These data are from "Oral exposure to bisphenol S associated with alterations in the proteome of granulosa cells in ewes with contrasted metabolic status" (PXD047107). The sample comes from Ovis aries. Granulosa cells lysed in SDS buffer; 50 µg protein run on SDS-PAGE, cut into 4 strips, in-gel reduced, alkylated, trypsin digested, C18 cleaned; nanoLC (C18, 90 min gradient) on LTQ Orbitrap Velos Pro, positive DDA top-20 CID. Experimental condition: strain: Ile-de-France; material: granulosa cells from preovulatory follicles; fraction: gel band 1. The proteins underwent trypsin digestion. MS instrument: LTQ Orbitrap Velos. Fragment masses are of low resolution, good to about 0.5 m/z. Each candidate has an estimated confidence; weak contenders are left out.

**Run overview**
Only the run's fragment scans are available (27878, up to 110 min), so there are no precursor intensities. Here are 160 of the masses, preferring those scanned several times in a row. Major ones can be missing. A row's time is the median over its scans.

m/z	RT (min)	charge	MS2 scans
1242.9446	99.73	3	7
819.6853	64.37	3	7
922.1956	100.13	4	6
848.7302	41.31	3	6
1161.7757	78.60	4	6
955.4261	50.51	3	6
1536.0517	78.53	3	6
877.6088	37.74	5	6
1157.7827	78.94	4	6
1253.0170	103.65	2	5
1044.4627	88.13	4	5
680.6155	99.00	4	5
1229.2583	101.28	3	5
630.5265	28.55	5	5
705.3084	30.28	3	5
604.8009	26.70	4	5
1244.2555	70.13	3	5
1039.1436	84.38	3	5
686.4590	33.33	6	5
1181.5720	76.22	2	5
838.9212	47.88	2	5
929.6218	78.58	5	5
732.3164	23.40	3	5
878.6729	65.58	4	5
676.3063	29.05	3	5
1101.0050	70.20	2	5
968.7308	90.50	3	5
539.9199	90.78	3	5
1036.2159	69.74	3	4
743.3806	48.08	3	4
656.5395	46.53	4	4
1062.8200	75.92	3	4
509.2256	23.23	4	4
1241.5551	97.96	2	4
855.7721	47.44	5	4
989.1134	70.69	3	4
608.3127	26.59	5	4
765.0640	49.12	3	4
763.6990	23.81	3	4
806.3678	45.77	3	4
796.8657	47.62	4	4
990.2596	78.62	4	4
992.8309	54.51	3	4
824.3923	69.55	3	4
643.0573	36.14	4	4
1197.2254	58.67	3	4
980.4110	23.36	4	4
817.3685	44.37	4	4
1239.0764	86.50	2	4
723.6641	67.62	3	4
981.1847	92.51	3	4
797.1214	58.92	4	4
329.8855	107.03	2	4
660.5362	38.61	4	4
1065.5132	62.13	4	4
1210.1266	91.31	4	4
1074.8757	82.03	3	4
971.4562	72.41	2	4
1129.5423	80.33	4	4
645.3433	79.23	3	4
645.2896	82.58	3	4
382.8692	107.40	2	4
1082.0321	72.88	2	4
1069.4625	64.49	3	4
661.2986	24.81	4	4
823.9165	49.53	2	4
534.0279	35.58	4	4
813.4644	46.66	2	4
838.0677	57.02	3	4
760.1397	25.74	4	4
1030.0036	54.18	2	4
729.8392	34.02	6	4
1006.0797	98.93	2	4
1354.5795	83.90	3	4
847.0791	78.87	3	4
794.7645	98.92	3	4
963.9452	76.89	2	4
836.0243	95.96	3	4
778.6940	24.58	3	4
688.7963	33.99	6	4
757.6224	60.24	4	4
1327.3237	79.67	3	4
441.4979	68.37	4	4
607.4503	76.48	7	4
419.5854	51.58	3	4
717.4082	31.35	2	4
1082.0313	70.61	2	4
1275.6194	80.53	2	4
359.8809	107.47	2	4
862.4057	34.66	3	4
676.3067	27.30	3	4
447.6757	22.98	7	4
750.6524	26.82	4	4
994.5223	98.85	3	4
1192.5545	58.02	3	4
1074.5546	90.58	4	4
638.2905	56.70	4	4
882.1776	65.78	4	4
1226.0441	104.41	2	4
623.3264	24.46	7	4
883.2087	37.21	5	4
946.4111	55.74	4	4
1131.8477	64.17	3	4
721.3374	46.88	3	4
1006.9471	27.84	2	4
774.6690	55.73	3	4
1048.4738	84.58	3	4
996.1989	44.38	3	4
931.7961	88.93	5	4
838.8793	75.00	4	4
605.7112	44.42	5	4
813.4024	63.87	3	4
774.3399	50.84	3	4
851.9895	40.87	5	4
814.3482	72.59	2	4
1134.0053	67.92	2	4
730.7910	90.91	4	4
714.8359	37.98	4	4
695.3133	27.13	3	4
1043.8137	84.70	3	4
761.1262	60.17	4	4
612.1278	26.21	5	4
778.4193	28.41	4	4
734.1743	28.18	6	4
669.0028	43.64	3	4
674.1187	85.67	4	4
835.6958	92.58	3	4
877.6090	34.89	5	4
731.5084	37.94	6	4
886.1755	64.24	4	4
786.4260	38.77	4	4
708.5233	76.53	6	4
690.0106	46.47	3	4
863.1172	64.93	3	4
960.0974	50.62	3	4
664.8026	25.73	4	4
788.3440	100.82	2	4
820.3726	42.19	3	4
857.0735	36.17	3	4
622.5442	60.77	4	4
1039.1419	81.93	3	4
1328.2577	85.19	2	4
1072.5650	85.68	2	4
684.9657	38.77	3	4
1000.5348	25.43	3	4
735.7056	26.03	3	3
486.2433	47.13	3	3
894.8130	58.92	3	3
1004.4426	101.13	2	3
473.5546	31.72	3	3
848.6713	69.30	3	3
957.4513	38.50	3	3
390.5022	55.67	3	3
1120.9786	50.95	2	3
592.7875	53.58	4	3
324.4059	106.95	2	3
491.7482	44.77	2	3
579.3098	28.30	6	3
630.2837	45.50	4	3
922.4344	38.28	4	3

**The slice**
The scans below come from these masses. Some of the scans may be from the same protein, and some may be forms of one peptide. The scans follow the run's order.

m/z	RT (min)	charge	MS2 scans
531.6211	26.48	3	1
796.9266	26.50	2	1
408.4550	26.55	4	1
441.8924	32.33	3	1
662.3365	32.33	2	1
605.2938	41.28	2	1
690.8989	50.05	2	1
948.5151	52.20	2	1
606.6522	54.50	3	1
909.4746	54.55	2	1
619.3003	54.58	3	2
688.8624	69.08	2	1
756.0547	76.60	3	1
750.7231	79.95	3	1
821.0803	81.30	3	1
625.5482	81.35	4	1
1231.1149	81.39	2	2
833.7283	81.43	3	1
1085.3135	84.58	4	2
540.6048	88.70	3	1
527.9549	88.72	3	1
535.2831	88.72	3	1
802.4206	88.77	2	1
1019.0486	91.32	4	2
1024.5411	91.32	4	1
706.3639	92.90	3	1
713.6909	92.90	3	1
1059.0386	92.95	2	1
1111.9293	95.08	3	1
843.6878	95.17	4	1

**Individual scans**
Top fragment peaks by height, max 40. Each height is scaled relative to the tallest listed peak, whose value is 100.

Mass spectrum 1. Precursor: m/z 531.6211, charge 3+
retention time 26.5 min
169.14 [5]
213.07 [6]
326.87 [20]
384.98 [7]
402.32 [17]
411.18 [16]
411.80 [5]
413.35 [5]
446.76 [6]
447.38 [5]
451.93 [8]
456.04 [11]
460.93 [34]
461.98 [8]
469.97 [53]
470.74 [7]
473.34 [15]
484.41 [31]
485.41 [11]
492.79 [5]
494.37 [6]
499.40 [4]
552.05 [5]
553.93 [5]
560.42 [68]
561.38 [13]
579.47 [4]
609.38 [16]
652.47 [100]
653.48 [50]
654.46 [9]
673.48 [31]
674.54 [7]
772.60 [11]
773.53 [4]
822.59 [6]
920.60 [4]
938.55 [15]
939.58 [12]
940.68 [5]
Fragment annotation: 560.42: y5, 460.93: b8++, 673.48: y6, 402.32: y3, 609.38: b5, 411.18: b7++, 473.34: y4, 561.38: y5 iso1, 772.60: y7, 451.93: b8-H2O++, 674.54: y6 iso1, 492.79: y9++, 773.53: y7 iso1, 920.60: b8
Assignment: LRDHSPDVLSAQVR, firm, 99%

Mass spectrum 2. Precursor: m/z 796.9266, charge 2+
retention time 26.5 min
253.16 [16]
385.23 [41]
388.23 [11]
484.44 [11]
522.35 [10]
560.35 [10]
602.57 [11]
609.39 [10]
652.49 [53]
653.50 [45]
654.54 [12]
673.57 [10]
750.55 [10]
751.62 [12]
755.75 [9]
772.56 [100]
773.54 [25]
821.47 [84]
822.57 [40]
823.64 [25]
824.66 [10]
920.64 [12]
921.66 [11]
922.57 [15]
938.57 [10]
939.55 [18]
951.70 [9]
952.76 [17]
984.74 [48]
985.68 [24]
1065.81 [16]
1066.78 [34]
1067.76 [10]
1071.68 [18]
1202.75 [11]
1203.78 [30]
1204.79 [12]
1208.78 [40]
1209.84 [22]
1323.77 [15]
The same neutral mass as scan 1, at another charge and at about the same time. The peaks in common include that scan's b5, b8, y5, y6 and y7.
Fragment annotation: 772.56: y7, 821.47: b7, 984.74: y9, 385.23: b3, 1208.78: y11, 822.57: b7 iso1, 773.54: y7 iso1, 985.68: y9 iso1, 1209.84: y11 iso1, 1071.68: y10, 253.16: b2-NH3, 1323.77: y12, 920.64: b8, 609.39: b5, 560.35: y5, 522.35: b4, 673.57: y6
Assignment: LRDHSPDVLSAQVR, firm, 99%

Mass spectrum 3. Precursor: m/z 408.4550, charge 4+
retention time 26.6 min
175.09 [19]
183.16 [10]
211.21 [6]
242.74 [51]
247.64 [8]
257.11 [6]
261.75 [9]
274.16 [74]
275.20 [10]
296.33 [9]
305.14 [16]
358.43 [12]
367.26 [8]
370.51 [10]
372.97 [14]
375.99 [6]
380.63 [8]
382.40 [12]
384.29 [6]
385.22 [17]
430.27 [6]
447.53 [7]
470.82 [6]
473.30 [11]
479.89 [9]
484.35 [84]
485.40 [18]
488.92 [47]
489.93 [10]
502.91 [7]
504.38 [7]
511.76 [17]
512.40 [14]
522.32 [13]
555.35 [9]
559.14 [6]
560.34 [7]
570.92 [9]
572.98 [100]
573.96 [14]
Relative to scan 1, this peptide measures about 37.95 Da heavier. Recurring here: that scan's y4 and y5. Moved by the same mass, divided by the ion's charge: scan 1's b7++ to 430.27, b8++ to 479.89, y9++ to 511.76.
Fragment annotation: 274.16: y2, 175.09: y1, 511.76: y9++, 385.22: b3, 305.14: b5++, 522.32: b4, 473.30: y4, 261.75: b4++, 555.35: y10++, 479.89: b8++, 570.92: b10-H2O++, 560.34: y5, 502.91: y9-H2O++, 384.29: y3-H2O, 470.82: b8-H2O++, 430.27: b7++, 257.11: y2-NH3
Assignment: LRDHSPDVLSAQVR plus a calcium ion in place of two protons (+37.947 Da), site not determined, good, 90%

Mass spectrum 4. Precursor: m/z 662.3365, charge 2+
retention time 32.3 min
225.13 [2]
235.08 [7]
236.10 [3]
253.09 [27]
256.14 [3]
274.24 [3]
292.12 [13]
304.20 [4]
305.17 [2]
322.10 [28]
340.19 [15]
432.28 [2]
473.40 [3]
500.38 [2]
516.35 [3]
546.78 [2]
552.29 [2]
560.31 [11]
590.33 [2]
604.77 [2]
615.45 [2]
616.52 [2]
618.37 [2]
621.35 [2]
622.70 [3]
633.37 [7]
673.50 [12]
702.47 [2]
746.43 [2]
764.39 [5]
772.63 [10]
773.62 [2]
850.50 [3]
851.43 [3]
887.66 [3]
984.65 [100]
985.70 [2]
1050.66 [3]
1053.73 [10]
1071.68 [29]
Relative to scan 2, the neutral mass is about 269.18 Da lighter. Shared peaks include scan 2's y5, y6, y7, y9 and y10. Shifted by that mass: that scan's b4 to 253.09 (b2 here), b5 to 340.19 (b3 here), b7 to 552.29 (b5 here).
Fragment annotation: 984.65: y9, 1071.68: y10, 322.10: b3-H2O, 253.09: b2, 340.19: b3, 673.50: y6, 560.31: y5, 772.63: y7, 1053.73: y10-H2O, 235.08: b2-H2O, 633.37: b6-H2O, 764.39: b7, 473.40: y4, 274.24: y2, 887.66: y8, 1050.66: b10, 851.43: b8, 225.13: a2, 985.70: y9 iso1, 746.43: b7-H2O, 552.29: b5, 773.62: y7 iso1
Assignment: DHSPDVLSAQVR, firm, 99%

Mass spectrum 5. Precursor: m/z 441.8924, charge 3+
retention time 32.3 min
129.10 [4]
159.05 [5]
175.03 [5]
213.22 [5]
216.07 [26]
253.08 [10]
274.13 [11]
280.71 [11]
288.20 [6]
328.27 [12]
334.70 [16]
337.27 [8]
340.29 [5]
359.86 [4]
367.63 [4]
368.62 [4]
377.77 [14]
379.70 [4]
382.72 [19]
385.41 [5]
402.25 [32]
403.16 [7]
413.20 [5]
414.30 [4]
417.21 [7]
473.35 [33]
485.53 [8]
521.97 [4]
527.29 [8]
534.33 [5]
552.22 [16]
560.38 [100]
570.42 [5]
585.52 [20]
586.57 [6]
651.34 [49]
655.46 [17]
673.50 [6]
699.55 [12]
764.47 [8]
The same neutral mass as scan 4, in a different charge state and at about the same time. Recurring here: scan 4's b2, b3, b5, b7, y2, y4, y5 and y6.
Fragment annotation: 560.38: y5, 651.34: b6, 473.35: y4, 402.25: y3, 382.72: b7++, 655.46: y6-H2O, 552.22: b5, 377.77: y7-H2O++, 328.27: y6-H2O++, 274.13: y2, 280.71: y5++, 253.08: b2, 527.29: y10-H2O++, 764.47: b7, 337.27: y6++, 417.21: b8-H2O++, 403.16: y3 iso1, 673.50: y6, 175.03: y1, 534.33: b5-H2O, 340.29: b3
Assignment: DHSPDVLSAQVR, firm, 99%

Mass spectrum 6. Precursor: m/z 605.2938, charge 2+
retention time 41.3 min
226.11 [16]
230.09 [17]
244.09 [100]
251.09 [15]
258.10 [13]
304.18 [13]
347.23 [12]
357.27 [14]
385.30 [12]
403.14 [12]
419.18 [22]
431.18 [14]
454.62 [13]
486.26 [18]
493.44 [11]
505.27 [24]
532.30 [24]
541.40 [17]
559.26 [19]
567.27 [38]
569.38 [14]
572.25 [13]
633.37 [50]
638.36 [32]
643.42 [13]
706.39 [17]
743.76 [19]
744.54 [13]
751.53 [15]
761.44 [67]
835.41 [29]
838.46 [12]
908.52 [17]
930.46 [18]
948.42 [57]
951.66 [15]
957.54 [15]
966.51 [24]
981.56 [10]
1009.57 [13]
Fragment annotation: 244.09: y2, 761.44: y6, 948.42: b8-H2O, 633.37: y5, 835.41: b7-H2O, 505.27: y8++, 966.51: b8, 559.26: b5-H2O, 486.26: y4, 706.39: b6-H2O, 908.52: y7, 226.11: y2-H2O, 357.27: y3, 431.18: b4-H2O, 1009.57: y8
Assignment: EATFQM(ox)ELPK, firm, 98%

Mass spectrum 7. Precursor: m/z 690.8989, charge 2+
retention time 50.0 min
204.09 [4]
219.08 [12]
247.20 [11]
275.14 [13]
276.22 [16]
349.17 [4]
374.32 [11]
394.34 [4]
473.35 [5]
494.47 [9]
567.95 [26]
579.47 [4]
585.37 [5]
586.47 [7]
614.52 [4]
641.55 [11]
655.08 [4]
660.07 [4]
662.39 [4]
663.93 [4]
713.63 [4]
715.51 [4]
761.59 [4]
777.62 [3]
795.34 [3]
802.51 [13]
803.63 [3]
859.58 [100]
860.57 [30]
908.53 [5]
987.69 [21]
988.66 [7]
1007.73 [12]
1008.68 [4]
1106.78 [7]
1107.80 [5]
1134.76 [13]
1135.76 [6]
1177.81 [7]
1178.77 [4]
Fragment annotation: 859.58: y9, 860.57: y9 iso1, 567.95: y11++, 987.69: y10, 275.14: y3, 1134.76: y11, 802.51: y8, 1007.73: b9, 219.08: a2, 641.55: y12++, 247.20: b2, 374.32: y4, 494.47: y10++ or a4, 586.47: y6, 1106.78: b10, 988.66: y10 iso1, 1177.81: b11, 1135.76: y11 iso1, 473.35: y5, 908.53: b8, 1107.80: b10 iso1, 1178.77: b11 iso1, 394.34: b3, 715.51: y7, 579.47: b5, 1008.68: b9 iso1, 204.09: y2, 803.63: y8 iso1, 795.34: b7, 777.62: b7-H2O
Assignment: VFFKGSELVVAGK, firm, 99%

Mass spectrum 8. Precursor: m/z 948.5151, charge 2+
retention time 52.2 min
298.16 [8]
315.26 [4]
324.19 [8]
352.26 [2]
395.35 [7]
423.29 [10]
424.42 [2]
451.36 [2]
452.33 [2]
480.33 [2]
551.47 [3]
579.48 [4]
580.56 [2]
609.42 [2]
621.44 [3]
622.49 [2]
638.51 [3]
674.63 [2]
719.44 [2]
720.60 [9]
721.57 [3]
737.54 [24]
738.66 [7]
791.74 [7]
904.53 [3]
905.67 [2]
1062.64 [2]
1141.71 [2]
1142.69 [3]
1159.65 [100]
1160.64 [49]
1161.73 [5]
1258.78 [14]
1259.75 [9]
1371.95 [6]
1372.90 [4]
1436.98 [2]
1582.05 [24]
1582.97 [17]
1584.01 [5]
Fragment annotation: 1159.65: y11, 1160.64: y11 iso1, 737.54: b6, 1582.05: y15, 1582.97: y15 iso1, 1258.78: y12, 1259.75: y12 iso1, 720.60: b6-NH3, 298.16: b2-NH3, 395.35: b3-NH3, 791.74: y15++, 738.66: b6 iso1, 315.26: b2, 904.53: y8, 621.44: b5-NH3, 1142.69: y11-NH3, 638.51: b5, 721.57: b6-NH3 iso1, 1141.71: y11-H2O, 674.63: y6, 719.44: b6-H2O, 905.67: b8, 1062.64: y10
Assignment: WKPLLVPASTENVNEAK, firm, 99%

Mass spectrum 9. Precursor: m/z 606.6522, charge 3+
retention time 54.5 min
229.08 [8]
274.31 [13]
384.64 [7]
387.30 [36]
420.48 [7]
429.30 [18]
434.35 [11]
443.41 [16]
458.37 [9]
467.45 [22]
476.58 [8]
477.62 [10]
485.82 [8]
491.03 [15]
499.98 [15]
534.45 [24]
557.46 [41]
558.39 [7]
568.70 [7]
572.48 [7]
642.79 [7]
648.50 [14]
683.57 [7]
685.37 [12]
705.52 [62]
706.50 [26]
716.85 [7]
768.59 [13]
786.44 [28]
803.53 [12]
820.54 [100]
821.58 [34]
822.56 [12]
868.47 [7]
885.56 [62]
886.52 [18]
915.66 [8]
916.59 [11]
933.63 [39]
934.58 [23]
Fragment annotation: 820.54: y7, 705.52: y6, 885.56: b8, 557.46: b10++, 933.63: y8, 387.30: y3, 821.58: y7 iso1, 786.44: b7, 706.50: y6 iso1, 534.45: y4, 934.58: y8 iso1, 467.45: y8++, 886.52: b8 iso1, 443.41: b8++, 499.98: b9++, 491.03: b9-H2O++, 648.50: y5, 274.31: y2, 803.53: y7-NH3, 685.37: b6, 434.35: b8-H2O++, 916.59: y8-NH3, 458.37: y8-H2O++, 915.66: y8-H2O, 642.79: b12++, 868.47: b8-NH3
Assignment: SPEKQDTVLDGNFIVR, firm, 99%

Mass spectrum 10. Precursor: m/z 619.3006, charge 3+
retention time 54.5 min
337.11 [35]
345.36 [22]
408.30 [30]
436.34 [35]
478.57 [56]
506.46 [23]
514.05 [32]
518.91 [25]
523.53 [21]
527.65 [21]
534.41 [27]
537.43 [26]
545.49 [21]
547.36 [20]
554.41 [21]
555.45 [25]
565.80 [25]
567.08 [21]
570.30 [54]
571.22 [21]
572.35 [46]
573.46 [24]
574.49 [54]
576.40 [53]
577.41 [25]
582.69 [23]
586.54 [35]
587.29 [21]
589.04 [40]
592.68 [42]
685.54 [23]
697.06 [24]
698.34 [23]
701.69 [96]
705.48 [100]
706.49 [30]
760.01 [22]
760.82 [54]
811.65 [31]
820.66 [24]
Fragment annotation: no ion series assigned
Assignment: no confident match

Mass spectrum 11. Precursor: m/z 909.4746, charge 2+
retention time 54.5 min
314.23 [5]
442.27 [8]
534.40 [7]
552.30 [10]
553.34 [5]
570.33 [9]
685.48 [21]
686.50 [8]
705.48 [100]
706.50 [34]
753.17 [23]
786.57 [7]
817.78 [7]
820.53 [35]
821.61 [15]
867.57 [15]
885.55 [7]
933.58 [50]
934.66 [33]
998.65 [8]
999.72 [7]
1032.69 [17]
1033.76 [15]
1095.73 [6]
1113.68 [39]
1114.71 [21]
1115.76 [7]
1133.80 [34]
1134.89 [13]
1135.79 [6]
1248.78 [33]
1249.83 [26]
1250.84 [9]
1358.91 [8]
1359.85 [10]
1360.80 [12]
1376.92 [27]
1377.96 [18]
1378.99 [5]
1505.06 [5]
Same neutral mass as scan 9, in a different charge state and at about the same time. The peaks in common include scan 9's b6, b7, b8, y4, y6, y7 and y8.
Fragment annotation: 705.48: y6, 933.58: y8, 1113.68: b10, 820.53: y7, 706.50: y6 iso1, 1133.80: y10, 1248.78: y11, 934.66: y8 iso1, 1376.92: y12, 1249.83: y11 iso1, 753.17: y13++, 1114.71: b10 iso1, 685.48: b6, 1377.96: y12 iso1, 1032.69: y9, 867.57: b8-H2O, 821.61: y7 iso1, 1134.89: y10 iso1, 552.30: b5-H2O, 1359.85: y12-NH3, 570.33: b5, 998.65: b9, 442.27: b4, 686.50: b6 iso1, 786.57: b7, 817.78: y14++, 885.55: b8, 999.72: b9 iso1, 534.40: y4, 1095.73: b10-H2O, 1505.06: y13, 314.23: b3
Assignment: SPEKQDTVLDGNFIVR, firm, 99%

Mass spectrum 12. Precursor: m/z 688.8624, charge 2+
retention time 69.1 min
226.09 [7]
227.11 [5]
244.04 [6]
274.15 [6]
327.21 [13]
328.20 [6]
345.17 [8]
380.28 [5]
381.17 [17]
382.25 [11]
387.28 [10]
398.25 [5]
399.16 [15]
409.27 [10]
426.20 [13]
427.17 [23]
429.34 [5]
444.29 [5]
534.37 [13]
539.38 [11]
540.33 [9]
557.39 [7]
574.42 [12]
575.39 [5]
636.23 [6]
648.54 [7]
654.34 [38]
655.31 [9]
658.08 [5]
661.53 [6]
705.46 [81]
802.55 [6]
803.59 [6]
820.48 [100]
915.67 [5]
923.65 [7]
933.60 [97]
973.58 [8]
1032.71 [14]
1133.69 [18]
Against scan 11, this peptide measures about 441.22 Da lighter. The peaks in common include scan 11's y4, y6, y7, y8, y9 and y10. Moved by the same mass: that scan's b6 to 244.04 (b2 here), b7 to 345.17 (b3 here), b8 to 444.29 (b4 here), b9 to 557.39 (b5 here).
Fragment annotation: 820.48: y7, 933.60: y8, 705.46: y6, 654.34: b6-H2O, 427.17: b4-NH3, 1133.69: y10, 1032.71: y9, 426.20: b4-H2O, 534.37: y4, 327.21: b3-H2O, 539.38: b5-H2O, 387.28: y3, 345.17: b3, 973.58: b9-NH3, 648.54: y5, 557.39: b5, 226.09: b2-H2O, 244.04: b2, 803.59: y7-NH3, 274.15: y2, 802.55: y7-H2O, 915.67: y8-H2O, 444.29: b4
Assignment: QDTVLDGNFIVR, firm, 99%

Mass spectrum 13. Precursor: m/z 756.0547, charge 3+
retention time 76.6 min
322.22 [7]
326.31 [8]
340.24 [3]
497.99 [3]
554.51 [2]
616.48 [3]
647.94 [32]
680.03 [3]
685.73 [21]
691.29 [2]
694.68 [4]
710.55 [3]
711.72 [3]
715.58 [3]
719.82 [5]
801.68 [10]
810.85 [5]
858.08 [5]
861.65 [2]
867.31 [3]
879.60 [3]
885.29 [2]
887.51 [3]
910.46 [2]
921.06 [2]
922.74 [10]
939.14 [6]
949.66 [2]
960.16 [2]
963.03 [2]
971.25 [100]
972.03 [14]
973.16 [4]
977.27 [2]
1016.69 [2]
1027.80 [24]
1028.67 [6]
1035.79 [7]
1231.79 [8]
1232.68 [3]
Fragment annotation: 971.25: y17++, 647.94: y17+++, 1027.80: y18++, 922.74: y16++, 801.68: y14++, 326.31: b3, 322.22: y2, 1035.79: b9, 858.08: y15++, 879.60: b8, 616.48: y11++, 861.65: b8-H2O
Assignment: LVLPELTLRPGGASYDM(ox)DFR, good, 90%

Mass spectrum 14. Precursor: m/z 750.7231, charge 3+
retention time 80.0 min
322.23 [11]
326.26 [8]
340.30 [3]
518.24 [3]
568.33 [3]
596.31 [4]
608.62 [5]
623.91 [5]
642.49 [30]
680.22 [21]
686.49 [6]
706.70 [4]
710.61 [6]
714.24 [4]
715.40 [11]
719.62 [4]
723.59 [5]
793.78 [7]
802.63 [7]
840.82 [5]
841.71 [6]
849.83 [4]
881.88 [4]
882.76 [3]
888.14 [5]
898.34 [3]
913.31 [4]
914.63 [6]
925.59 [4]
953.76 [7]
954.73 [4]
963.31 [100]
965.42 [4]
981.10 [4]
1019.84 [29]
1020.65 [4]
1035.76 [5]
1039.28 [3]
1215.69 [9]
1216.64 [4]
Against scan 13, this peptide measures about 15.99 Da lighter. Shared peaks include scan 13's b3, b9 and y2. Shifted by that mass, divided by the ion's charge: that scan's y11++ to 608.62, y16++ to 914.63, y17++ to 963.31, y17+++ to 642.49, y18++ to 1019.84.
Fragment annotation: 963.31: y17++, 642.49: y17+++, 1019.84: y18++, 680.22: y18+++, 322.23: y2, 1215.69: y11, 326.26: b3, 914.63: y16++, 686.49: y12++, 608.62: y11++, 1035.76: b9, 623.91: b12++, 1216.64: y11 iso1, 568.33: y4
Assignment: LVLPELTLRPGGASYDMDFR, firm, 99%

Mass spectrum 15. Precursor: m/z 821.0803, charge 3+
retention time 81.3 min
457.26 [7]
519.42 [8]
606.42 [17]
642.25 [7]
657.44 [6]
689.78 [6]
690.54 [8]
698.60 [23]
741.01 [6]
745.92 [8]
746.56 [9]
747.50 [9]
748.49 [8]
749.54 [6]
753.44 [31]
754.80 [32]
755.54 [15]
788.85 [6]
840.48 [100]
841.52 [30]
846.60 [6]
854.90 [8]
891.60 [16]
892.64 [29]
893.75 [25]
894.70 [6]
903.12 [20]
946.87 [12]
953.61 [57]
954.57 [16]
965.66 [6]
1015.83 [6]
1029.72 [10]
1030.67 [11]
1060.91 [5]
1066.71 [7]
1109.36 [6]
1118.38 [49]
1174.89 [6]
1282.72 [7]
Fragment annotation: 840.48: y8, 953.61: y9, 1118.38: y20++, 754.80: b13++, 753.44: y7, 841.52: y8 iso1, 698.60: b12++, 903.12: y16++, 606.42: y6, 891.60: b8, 954.57: y9 iso1, 946.87: y17++, 745.92: y20+++ or b13-H2O++, 519.42: y5, 1066.71: y10, 457.26: b4, 657.44: b6, 1174.89: y21++, 1060.91: y19++
Assignment: ILDDLSPHDQFNLISFSAEATK, firm, 99%

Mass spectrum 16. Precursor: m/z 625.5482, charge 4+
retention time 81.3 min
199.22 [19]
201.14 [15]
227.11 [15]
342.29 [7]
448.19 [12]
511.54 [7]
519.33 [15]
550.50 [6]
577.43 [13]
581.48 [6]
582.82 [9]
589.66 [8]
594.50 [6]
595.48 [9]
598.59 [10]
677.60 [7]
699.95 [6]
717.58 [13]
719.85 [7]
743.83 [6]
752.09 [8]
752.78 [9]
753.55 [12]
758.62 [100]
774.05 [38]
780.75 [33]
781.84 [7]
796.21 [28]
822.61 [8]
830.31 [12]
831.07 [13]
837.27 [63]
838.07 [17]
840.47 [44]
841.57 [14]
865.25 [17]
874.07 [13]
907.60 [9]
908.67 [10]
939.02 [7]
Fragment annotation: 758.62: y20+++, 840.47: y8, 774.05: b13++, 796.21: y21+++ or y14-H2O++, 199.22: a2, 227.11: b2, 519.33: y5, 841.57: y8 iso1, 717.58: b12++, 830.31: b14++, 753.55: y7, 448.19: y4, 342.29: b3
Assignment: ILDDLSPHDQFNLISFSAEATK with a calcium ion in place of two protons (+37.947 Da) (unlocalised), tentative, 40%; alternatively another sequence or form, tentative, 60%

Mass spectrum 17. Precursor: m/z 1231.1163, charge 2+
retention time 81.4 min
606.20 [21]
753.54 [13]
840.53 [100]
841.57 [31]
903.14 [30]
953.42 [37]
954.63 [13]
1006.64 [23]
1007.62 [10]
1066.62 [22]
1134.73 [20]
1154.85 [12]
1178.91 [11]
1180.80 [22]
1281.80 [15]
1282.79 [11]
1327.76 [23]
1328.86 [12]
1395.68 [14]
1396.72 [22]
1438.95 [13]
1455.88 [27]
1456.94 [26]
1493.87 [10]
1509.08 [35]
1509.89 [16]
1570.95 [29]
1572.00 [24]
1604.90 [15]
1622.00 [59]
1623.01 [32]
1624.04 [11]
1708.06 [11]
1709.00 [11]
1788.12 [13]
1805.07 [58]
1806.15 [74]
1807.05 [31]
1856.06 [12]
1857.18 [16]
The same neutral mass as scan 15, in a different charge state and at about the same time. Recurring here: that scan's y7, y8, y10 and y16++.
Fragment annotation: 840.53: y8, 1806.15: y16 iso1, 1622.00: b14, 1805.07: y16, 1509.08: b13, 1623.01: b14 iso1, 841.57: y8 iso1, 903.14: y16++, 1570.95: y14, 1455.88: y13, 1456.94: y13 iso1, 1572.00: y14 iso1, 1006.64: b9, 1327.76: y12, 1066.62: y10, 1180.80: y11, 1134.73: b10, 1857.18: b16 iso1, 1509.89: b13 iso1, 1604.90: b14-NH3, 1281.80: b11, 1395.68: b12, 753.54: y7, 1438.95: y13-NH3, 1328.86: y12 iso1, 1856.06: b16, 1708.06: y15, 1282.79: b11 iso1, 1007.62: b9 iso1
Assignment: ILDDLSPHDQFNLISFSAEATK, firm, 99%

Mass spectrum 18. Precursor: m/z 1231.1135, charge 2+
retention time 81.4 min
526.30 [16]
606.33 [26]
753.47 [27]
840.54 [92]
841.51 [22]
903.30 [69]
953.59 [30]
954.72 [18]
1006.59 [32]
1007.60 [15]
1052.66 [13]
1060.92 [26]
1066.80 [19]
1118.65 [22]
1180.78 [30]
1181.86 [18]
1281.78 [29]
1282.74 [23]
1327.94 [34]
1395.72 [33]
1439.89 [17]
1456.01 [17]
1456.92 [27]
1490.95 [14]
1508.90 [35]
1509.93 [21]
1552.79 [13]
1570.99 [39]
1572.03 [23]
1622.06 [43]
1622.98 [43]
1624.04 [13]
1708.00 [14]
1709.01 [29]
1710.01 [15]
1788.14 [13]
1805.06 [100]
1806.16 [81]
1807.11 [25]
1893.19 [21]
Same precursor as scan 17 and at about the same time. The peaks in common include that scan's y10, y11, y12, y13, y14, y15, y16 and y16++.
Fragment annotation: 1805.06: y16, 840.54: y8, 1806.16: y16 iso1, 903.30: y16++, 1622.06: b14, 1622.98: b14 iso1, 1570.99: y14, 1508.90: b13, 1327.94: y12, 1395.72: b12, 1006.59: b9, 1180.78: y11, 953.59: y9, 1709.01: b15, 1281.78: b11, 753.47: y7, 1060.92: y19++, 606.33: y6, 1572.03: y14 iso1, 1282.74: b11 iso1, 841.51: y8 iso1, 1509.93: b13 iso1, 1066.80: y10, 954.72: y9 iso1, 1181.86: y11 iso1, 1456.01: y13, 1007.60: b9 iso1, 1710.01: b15 iso1, 1490.95: b13-H2O, 1708.00: y15
Assignment: ILDDLSPHDQFNLISFSAEATK, firm, 99%

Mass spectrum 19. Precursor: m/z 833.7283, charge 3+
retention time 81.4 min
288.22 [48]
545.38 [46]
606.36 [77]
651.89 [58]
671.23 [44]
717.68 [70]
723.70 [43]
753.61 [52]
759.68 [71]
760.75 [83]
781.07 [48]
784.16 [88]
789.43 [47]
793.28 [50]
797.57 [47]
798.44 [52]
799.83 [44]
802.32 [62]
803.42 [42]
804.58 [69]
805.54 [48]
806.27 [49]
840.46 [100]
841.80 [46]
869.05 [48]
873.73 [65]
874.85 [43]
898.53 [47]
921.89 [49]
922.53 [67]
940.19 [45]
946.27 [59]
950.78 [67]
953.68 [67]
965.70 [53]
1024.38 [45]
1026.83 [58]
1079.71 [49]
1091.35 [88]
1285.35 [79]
Compared with scan 15, this peptide measures about 37.94 Da heavier. Shared peaks include that scan's y6, y7, y8 and y9. Moved by the same mass, divided by the ion's charge: that scan's b12++ to 717.68, y16++ to 921.89, y17++ to 965.70, y19++ to 1079.71.
Fragment annotation: 840.46: y8, 1091.35: b19++, 606.36: y6, 717.68: b12++, 953.68: y9, 873.73: y15++, 1026.83: b18++, 965.70: y17++, 753.61: y7, 1079.71: y19++, 921.89: y16++
Assignment: ILDDLSPHDQFNLISFSAEATK with a calcium ion in place of two protons (+37.947 Da) (unlocalised), good, 90%

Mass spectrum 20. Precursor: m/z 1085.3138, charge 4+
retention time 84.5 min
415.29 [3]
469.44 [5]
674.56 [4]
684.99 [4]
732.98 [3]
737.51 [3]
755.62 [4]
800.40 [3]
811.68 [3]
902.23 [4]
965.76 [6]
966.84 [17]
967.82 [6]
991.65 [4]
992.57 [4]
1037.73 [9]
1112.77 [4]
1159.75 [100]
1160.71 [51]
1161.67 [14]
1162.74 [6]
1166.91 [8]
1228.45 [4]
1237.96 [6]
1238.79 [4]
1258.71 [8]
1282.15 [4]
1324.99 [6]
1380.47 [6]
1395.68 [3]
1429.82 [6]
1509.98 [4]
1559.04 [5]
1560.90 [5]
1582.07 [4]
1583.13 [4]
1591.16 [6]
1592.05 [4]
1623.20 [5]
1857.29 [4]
Compared with scan 8, this peptide measures about 2442.21 Da heavier. Shared peaks include that scan's y6, y11, y12 and y15.
Fragment annotation: 1159.75: y11, 1160.71: y11 iso1, 1258.71: y12, 991.65: y9, 1228.45: y33+++, 1583.13: y15 iso1, 1582.07: y15, 674.56: y6, 1395.68: b12, 811.68: b14++, 732.98: y20+++
Assignment: ILDDLSPHDQFNLISFSAEATKWKPLLVPASTENVNEAK, good, 90%

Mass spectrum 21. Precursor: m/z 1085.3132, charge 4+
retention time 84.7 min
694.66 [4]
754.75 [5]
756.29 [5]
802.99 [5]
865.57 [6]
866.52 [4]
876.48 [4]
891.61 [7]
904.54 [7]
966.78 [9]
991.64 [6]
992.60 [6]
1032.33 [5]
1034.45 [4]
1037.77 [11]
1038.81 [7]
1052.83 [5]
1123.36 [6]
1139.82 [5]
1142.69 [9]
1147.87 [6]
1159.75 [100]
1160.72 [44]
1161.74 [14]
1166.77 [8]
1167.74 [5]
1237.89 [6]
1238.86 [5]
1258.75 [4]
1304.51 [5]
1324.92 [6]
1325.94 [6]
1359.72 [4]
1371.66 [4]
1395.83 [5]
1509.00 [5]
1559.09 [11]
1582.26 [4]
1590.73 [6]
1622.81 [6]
Same precursor as scan 20 and at about the same time. Shared peaks include scan 20's b12, y9, y11 and y12.
Fragment annotation: 1159.75: y11, 1160.72: y11 iso1, 1142.69: y11-NH3, 904.54: y8, 891.61: b8, 1590.73: b28++, 991.64: y9, 1395.83: b12, 1509.00: b13, 1258.75: y12
Assignment: ILDDLSPHDQFNLISFSAEATKWKPLLVPASTENVNEAK, good, 90%

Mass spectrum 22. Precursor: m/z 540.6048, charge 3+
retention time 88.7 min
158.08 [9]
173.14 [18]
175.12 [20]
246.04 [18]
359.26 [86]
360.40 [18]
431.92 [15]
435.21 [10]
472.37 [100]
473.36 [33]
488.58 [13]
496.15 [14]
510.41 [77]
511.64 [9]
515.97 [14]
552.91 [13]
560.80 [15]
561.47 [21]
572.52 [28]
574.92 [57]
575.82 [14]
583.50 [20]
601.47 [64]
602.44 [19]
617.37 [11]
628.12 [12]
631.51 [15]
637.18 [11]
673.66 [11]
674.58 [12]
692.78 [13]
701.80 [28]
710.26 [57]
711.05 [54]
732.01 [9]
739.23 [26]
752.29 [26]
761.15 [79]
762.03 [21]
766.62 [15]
Fragment annotation: 472.37: y4, 359.26: y3, 761.15: y12++, 510.41: b8++, 601.47: y5, 574.92: b9++, 710.26: y11++, 473.36: y4 iso1, 175.12: y1, 602.44: y5 iso1, 360.40: y3 iso1, 246.04: y2, 173.14: a2, 631.51: b10++, 158.08: y1-NH3
Assignment: VTFELVYEELLAR with a calcium ion in place of two protons (+37.947 Da); the site is not settled, good, 90%

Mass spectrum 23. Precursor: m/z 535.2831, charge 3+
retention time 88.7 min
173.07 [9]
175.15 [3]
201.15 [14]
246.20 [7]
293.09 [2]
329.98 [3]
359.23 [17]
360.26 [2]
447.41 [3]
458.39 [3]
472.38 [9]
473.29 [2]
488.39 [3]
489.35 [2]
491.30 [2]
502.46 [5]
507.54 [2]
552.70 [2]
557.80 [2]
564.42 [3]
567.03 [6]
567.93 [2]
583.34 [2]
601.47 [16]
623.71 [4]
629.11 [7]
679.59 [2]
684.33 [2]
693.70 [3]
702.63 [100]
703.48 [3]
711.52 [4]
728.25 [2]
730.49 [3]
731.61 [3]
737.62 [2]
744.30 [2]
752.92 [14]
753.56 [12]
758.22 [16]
Fragment annotation: no ion series assigned
Assignment: unidentified

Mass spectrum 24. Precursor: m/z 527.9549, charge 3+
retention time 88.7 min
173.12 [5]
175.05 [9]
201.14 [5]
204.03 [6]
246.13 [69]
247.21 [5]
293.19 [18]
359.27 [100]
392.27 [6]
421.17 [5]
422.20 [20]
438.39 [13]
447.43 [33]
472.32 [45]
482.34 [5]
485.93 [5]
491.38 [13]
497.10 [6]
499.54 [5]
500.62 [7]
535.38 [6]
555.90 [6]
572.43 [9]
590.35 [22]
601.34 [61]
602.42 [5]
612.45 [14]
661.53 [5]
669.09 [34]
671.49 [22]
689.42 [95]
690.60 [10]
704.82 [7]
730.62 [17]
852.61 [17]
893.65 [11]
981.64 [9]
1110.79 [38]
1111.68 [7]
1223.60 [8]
Relative to scan 22, this peptide measures about 37.95 Da lighter. The peaks in common include that scan's y1, y2, y3, y4 and y5. Moved by the same mass, divided by the ion's charge: scan 22's b8++ to 491.38, b9++ to 555.90, b10++ to 612.45.
Fragment annotation: 359.27: y3, 689.42: b6, 246.13: y2, 601.34: y5, 472.32: y4, 1110.79: b9, 669.09: b11++, 447.43: y7++, 671.49: b6-H2O, 590.35: b5, 852.61: b7, 730.62: y6, 612.45: b10++, 438.39: y7-H2O++, 491.38: b8++, 893.65: y7, 690.60: b6 iso1, 572.43: b5-H2O, 981.64: b8, 175.05: y1, 1223.60: b10, 1111.68: b9 iso1, 555.90: b9++, 497.10: y8++, 201.14: b2, 602.42: y5 iso1, 173.12: a2, 482.34: b8-H2O++
Assignment: VTFELVYEELLAR, firm, 99%

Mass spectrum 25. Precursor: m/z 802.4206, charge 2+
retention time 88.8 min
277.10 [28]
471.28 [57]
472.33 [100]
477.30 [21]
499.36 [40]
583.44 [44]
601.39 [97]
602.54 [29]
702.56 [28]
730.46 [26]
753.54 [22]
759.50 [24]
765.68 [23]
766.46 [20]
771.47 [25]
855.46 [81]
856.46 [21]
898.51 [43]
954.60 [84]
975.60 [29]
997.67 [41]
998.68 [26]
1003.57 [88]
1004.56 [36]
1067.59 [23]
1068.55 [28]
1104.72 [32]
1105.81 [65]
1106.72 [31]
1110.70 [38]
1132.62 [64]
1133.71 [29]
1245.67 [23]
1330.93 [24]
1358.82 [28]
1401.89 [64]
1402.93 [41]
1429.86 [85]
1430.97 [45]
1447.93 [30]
Against scan 24, this peptide measures about 21.98 Da heavier. Shared peaks include scan 24's y4, y5 and y6. Shifted by that mass: that scan's b8 to 1003.57, b9 to 1132.62, b10 to 1245.67.
Fragment annotation: 472.33: y4, 601.39: y5, 1003.57: b8, 1429.86: b12, 1105.81: y9, 1132.62: b9, 471.28: a4, 1430.97: b12 iso1, 499.36: b4, 1004.56: b8 iso1, 1106.72: y9 iso1, 975.60: y8-NH3 or a8, 602.54: y5 iso1, 1133.71: b9 iso1, 702.56: y11++, 1358.82: b11, 730.46: y6, 1245.67: b10
Assignment: VTFELVYEELLAR, carrying a sodium ion in place of a proton (+21.982 Da) at an undetermined site, good, 90%

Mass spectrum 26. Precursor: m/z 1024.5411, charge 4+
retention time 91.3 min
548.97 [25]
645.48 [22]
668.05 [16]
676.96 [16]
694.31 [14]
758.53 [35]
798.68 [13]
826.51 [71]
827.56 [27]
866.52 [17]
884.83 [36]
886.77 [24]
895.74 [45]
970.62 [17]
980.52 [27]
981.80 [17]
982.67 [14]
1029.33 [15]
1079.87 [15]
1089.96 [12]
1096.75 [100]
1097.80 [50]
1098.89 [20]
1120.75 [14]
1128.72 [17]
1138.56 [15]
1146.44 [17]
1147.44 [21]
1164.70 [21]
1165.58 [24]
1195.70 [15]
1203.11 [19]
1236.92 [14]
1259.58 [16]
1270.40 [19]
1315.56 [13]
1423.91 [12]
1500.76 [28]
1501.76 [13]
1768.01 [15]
Fragment annotation: 1096.75: y9, 826.51: b7, 1097.80: y9 iso1, 884.83: y16++, 758.53: y6, 1500.76: b29++, 827.56: b7 iso1, 548.97: y9++, 645.48: y5, 1164.70: b22++, 1146.44: y21++, 1128.72: y32+++, 970.62: y18++, 676.96: b13++, 1259.58: y23++, 1138.56: b11, 1768.01: y16, 1120.75: b11-H2O, 1236.92: b35+++, 1089.96: y20++, 1423.91: y12-H2O
Assignment: ANREELLPAGSITLIILLTDGDPTAGETDPLKIQENVR, carrying a sodium ion in place of a proton (+21.982 Da) at an undetermined site, tentative, 40%; alternatively another sequence or form, tentative, 60%

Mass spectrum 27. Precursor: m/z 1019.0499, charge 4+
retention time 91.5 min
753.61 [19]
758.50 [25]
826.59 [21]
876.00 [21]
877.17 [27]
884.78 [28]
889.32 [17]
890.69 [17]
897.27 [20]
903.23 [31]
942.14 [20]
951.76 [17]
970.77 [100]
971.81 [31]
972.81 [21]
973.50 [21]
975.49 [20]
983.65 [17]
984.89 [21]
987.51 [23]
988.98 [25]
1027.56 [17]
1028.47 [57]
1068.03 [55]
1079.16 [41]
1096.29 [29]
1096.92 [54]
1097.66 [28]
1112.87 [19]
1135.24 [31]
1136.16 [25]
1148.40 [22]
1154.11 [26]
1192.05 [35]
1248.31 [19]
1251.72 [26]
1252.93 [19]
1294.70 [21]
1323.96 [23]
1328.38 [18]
Fragment annotation: 970.77: y18++, 1028.47: y19++, 1068.03: b20++, 1192.05: y22++, 1135.24: y21++, 903.23: b17++, 1096.29: b21++, 884.78: y16++, 1154.11: b22++, 1251.72: b12, 758.50: y6, 826.59: b7, 1248.31: y23++
Assignment: ANREELLPAGSITLIILLTDGDPTAGETDPLKIQENVR, good, 90%

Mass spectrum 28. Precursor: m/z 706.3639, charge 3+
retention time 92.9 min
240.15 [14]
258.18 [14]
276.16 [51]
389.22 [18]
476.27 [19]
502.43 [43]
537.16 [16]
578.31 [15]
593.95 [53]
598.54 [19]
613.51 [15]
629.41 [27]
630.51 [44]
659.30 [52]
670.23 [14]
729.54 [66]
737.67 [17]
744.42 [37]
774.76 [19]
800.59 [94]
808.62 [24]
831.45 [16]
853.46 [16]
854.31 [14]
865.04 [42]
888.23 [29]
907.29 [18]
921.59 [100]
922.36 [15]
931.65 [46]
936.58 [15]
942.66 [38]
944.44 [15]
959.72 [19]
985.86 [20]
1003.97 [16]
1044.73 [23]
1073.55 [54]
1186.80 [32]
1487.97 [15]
Fragment annotation: 921.59: b18++, 800.59: y7, 729.54: y6, 1073.55: b11, 593.95: b12++, 659.30: b13++, 276.16: y2, 931.65: y8, 630.51: y5, 502.43: y4, 865.04: b17++, 942.66: b10, 744.42: b15++, 808.62: b16++, 1044.73: y9, 959.72: y18++, 389.22: y3, 537.16: b11++, 853.46: b9-H2O, 613.51: y5-NH3, 258.18: y2-H2O, 240.15: b3-NH3
Assignment: AQGGTNINDAMLMAVQLLEK, firm, 99%

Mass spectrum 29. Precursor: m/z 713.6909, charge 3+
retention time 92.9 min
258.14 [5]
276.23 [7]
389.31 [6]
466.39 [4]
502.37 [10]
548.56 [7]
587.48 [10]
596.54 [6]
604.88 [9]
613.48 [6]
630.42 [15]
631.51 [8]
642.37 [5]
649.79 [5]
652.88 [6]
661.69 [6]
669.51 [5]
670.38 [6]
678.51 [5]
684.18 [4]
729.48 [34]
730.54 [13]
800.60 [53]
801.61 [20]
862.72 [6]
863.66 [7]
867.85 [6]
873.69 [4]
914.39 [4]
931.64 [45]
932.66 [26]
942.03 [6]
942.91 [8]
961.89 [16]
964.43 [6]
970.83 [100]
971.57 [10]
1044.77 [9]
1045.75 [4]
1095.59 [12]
Against scan 28, the neutral mass is about 21.98 Da heavier. Recurring here: scan 28's y2, y3, y4, y5, y6, y7, y8 and y9. Shifted by that mass, divided by the ion's charge: that scan's b10 to 964.43, b11 to 1095.59, b12++ to 604.88, b13++ to 670.38, y18++ to 970.83.
Fragment annotation: 970.83: y18++, 800.60: y7, 931.64: y8, 729.48: y6, 801.61: y7 iso1, 961.89: y18-H2O++ or y18-NH3++, 630.42: y5, 730.54: y6 iso1, 1095.59: b11, 502.37: y4, 1044.77: y9, 604.88: b12++, 276.23: y2, 389.31: y3, 964.43: b10, 613.48: y5-NH3, 942.03: y17++, 670.38: b13++, 258.14: y2-H2O, 642.37: b7, 466.39: y8++, 1045.75: y9 iso1
Assignment: AQGGTNINDAMLMAVQLLEK, carrying a sodium ion in place of a proton (+21.982 Da) at an undetermined site, good, 90%

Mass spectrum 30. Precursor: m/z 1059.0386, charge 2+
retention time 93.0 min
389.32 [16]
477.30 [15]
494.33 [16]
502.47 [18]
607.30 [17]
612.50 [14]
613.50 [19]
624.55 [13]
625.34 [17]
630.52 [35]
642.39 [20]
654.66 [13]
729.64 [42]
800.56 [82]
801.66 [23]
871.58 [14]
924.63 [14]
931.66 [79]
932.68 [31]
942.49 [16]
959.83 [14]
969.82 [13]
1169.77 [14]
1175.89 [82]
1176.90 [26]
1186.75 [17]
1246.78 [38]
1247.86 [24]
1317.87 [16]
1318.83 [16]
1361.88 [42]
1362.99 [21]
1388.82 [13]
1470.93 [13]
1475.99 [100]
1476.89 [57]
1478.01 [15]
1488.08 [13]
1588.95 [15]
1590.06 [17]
The same neutral mass as scan 28, in a different charge state and at about the same time. Shared peaks include scan 28's b10, y3, y4, y5, y6, y7, y8 and y18++.
Fragment annotation: 1475.99: y13, 1175.89: y10, 800.56: y7, 931.66: y8, 1476.89: y13 iso1, 729.64: y6, 1361.88: y12, 1246.78: y11, 630.52: y5, 932.68: y8 iso1, 1176.90: y10 iso1, 1247.86: y11 iso1, 801.66: y7 iso1, 1362.99: y12 iso1, 642.39: b7, 613.50: y5-NH3, 502.47: y4, 1186.75: b12, 625.34: b7-NH3, 1590.06: y14 iso1, 389.32: y3, 1317.87: b13, 942.49: b10, 1318.83: b13 iso1, 1588.95: y14, 612.50: y5-H2O, 959.83: y18++, 924.63: b10-H2O, 1169.77: b12-NH3, 871.58: b9, 1388.82: b14, 1488.08: b15, 1470.93: b15-NH3
Assignment: AQGGTNINDAMLMAVQLLEK, firm, 99%

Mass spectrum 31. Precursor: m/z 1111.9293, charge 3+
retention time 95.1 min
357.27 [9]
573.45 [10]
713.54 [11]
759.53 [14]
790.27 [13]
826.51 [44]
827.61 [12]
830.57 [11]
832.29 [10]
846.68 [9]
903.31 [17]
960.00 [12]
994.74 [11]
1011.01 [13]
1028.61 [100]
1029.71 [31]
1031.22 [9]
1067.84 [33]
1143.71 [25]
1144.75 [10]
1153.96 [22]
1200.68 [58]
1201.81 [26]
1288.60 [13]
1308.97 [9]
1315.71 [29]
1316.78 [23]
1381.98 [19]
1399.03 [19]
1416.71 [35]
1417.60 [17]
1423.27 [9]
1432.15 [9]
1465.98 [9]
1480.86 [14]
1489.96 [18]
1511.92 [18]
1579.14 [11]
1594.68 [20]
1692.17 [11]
Relative to scan 27, this peptide measures about 739.40 Da lighter. Shared peaks include that scan's b7, b17++, b20++ and b22++.
Fragment annotation: 1028.61: y10, 1200.68: y12, 826.51: b7, 1416.71: y14, 1067.84: b20++, 1029.71: y10 iso1, 1315.71: y13, 1201.81: y12 iso1, 1143.71: y11, 1153.96: b22++, 1594.68: b31++, 903.31: b17++, 1417.60: y14 iso1, 759.53: y7, 790.27: b15++, 1288.60: b25++, 827.61: b7 iso1, 960.00: b18++, 713.54: b6, 994.74: b9, 1692.17: b16, 830.57: y8, 1144.75: y11 iso1, 573.45: y5, 846.68: b16++, 1432.15: b28++ or y28++, 357.27: y3 or b6++, 1465.98: b14
Assignment: ANREELLPAGSITLIILLTDGDPTAGETDPLK, firm, 99%

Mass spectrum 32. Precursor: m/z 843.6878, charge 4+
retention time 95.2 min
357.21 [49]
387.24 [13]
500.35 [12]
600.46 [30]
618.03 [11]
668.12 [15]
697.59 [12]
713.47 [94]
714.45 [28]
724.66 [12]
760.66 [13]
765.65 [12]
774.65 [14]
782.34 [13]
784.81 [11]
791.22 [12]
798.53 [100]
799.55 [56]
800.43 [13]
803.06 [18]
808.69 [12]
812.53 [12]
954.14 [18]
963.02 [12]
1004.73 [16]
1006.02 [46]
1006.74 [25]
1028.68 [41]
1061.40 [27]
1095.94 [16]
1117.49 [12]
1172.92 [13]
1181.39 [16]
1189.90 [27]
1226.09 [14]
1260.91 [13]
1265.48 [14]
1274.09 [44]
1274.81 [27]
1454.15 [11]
Fragment annotation: no ion series assigned
Assignment: not identified

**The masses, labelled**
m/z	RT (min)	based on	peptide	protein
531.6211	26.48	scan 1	LRDHSPDVLSAQVR	Inter-alpha-trypsin inhibitor heavy chain H4 (A0A835ZW72)
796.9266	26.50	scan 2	LRDHSPDVLSAQVR	Inter-alpha-trypsin inhibitor heavy chain H4 (A0A835ZW72)
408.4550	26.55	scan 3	LRDHSPDVLSAQVR and a calcium ion in place of two protons (+37.947 Da), position not fixed by the fragments	Inter-alpha-trypsin inhibitor heavy chain H4 (A0A835ZW72)
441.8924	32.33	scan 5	DHSPDVLSAQVR	Inter-alpha-trypsin inhibitor heavy chain H4 (A0A835ZW72)
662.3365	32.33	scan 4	DHSPDVLSAQVR	Inter-alpha-trypsin inhibitor heavy chain H4 (A0A835ZW72)
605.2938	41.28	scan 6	EATFQM(ox)ELPK	Inter-alpha-trypsin inhibitor heavy chain H4 (A0A835ZW72)
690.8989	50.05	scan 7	VFFKGSELVVAGK	Inter-alpha-trypsin inhibitor heavy chain H4 (A0A835ZW72)
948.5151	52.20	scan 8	WKPLLVPASTENVNEAK	Inter-alpha-trypsin inhibitor heavy chain H4 (A0A835ZW72)
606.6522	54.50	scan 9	SPEKQDTVLDGNFIVR	Inter-alpha-trypsin inhibitor heavy chain H4 (A0A835ZW72)
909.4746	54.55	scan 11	SPEKQDTVLDGNFIVR	Inter-alpha-trypsin inhibitor heavy chain H4 (A0A835ZW72)
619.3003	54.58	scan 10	unknown	-
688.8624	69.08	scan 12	QDTVLDGNFIVR	Inter-alpha-trypsin inhibitor heavy chain H4 (A0A835ZW72)
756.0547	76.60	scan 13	LVLPELTLRPGGASYDM(ox)DFR	Inter-alpha-trypsin inhibitor heavy chain H4 (A0A835ZW72)
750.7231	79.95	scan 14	LVLPELTLRPGGASYDMDFR	Inter-alpha-trypsin inhibitor heavy chain H4 (A0A835ZW72)
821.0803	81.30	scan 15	ILDDLSPHDQFNLISFSAEATK	Inter-alpha-trypsin inhibitor heavy chain H4 (A0A835ZW72)
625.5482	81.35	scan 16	ILDDLSPHDQFNLISFSAEATK plus a calcium ion in place of two protons (+37.947 Da), site not determined (only a guess)	Inter-alpha-trypsin inhibitor heavy chain H4 (A0A835ZW72), if the peptide is right
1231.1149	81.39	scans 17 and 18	ILDDLSPHDQFNLISFSAEATK	Inter-alpha-trypsin inhibitor heavy chain H4 (A0A835ZW72)
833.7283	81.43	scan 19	ILDDLSPHDQFNLISFSAEATK with a calcium ion in place of two protons (+37.947 Da) (unlocalised)	Inter-alpha-trypsin inhibitor heavy chain H4 (A0A835ZW72)
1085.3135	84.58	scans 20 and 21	ILDDLSPHDQFNLISFSAEATKWKPLLVPASTENVNEAK	Inter-alpha-trypsin inhibitor heavy chain H4 (A0A835ZW72)
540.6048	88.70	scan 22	VTFELVYEELLAR and a calcium ion in place of two protons (+37.947 Da), position not fixed by the fragments	Inter-alpha-trypsin inhibitor heavy chain H4 (A0A835ZW72)
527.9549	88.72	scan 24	VTFELVYEELLAR	Inter-alpha-trypsin inhibitor heavy chain H4 (A0A835ZW72)
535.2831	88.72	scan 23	unknown	-
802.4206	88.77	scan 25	VTFELVYEELLAR with a sodium ion in place of a proton (+21.982 Da); the site is not settled	Inter-alpha-trypsin inhibitor heavy chain H4 (A0A835ZW72)
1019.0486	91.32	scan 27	ANREELLPAGSITLIILLTDGDPTAGETDPLKIQENVR	Inter-alpha-trypsin inhibitor heavy chain H4 (A0A835ZW72)
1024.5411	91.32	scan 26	ANREELLPAGSITLIILLTDGDPTAGETDPLKIQENVR + a sodium ion in place of a proton (+21.982 Da) (site open) (only a guess)	Inter-alpha-trypsin inhibitor heavy chain H4 (A0A835ZW72), if the peptide is right
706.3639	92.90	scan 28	AQGGTNINDAMLMAVQLLEK	Inter-alpha-trypsin inhibitor heavy chain H4 (A0A835ZW72)
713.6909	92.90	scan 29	AQGGTNINDAMLMAVQLLEK and a sodium ion in place of a proton (+21.982 Da), position not fixed by the fragments	Inter-alpha-trypsin inhibitor heavy chain H4 (A0A835ZW72)
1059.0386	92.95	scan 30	AQGGTNINDAMLMAVQLLEK	Inter-alpha-trypsin inhibitor heavy chain H4 (A0A835ZW72)
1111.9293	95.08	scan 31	ANREELLPAGSITLIILLTDGDPTAGETDPLK	Inter-alpha-trypsin inhibitor heavy chain H4 (A0A835ZW72)
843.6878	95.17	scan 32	unknown	-

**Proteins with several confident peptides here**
- Scans 1, 2, 3, 4, 5, 6, 7, 8, 9, 11, 12, 13, 14, 15, 17, 18, 19, 20, 21, 22, 24, 25, 27, 28, 29, 30 and 31: 14 peptides of Inter-alpha-trypsin inhibitor heavy chain H4 (JEQ12_008387, A0A835ZW72). These scans cover residues 67-76, 141-153, 226-241, 301-339, 347-404, 485-511 and 670-689 of its 904 residues. Scans 16 and 26 may belong here too.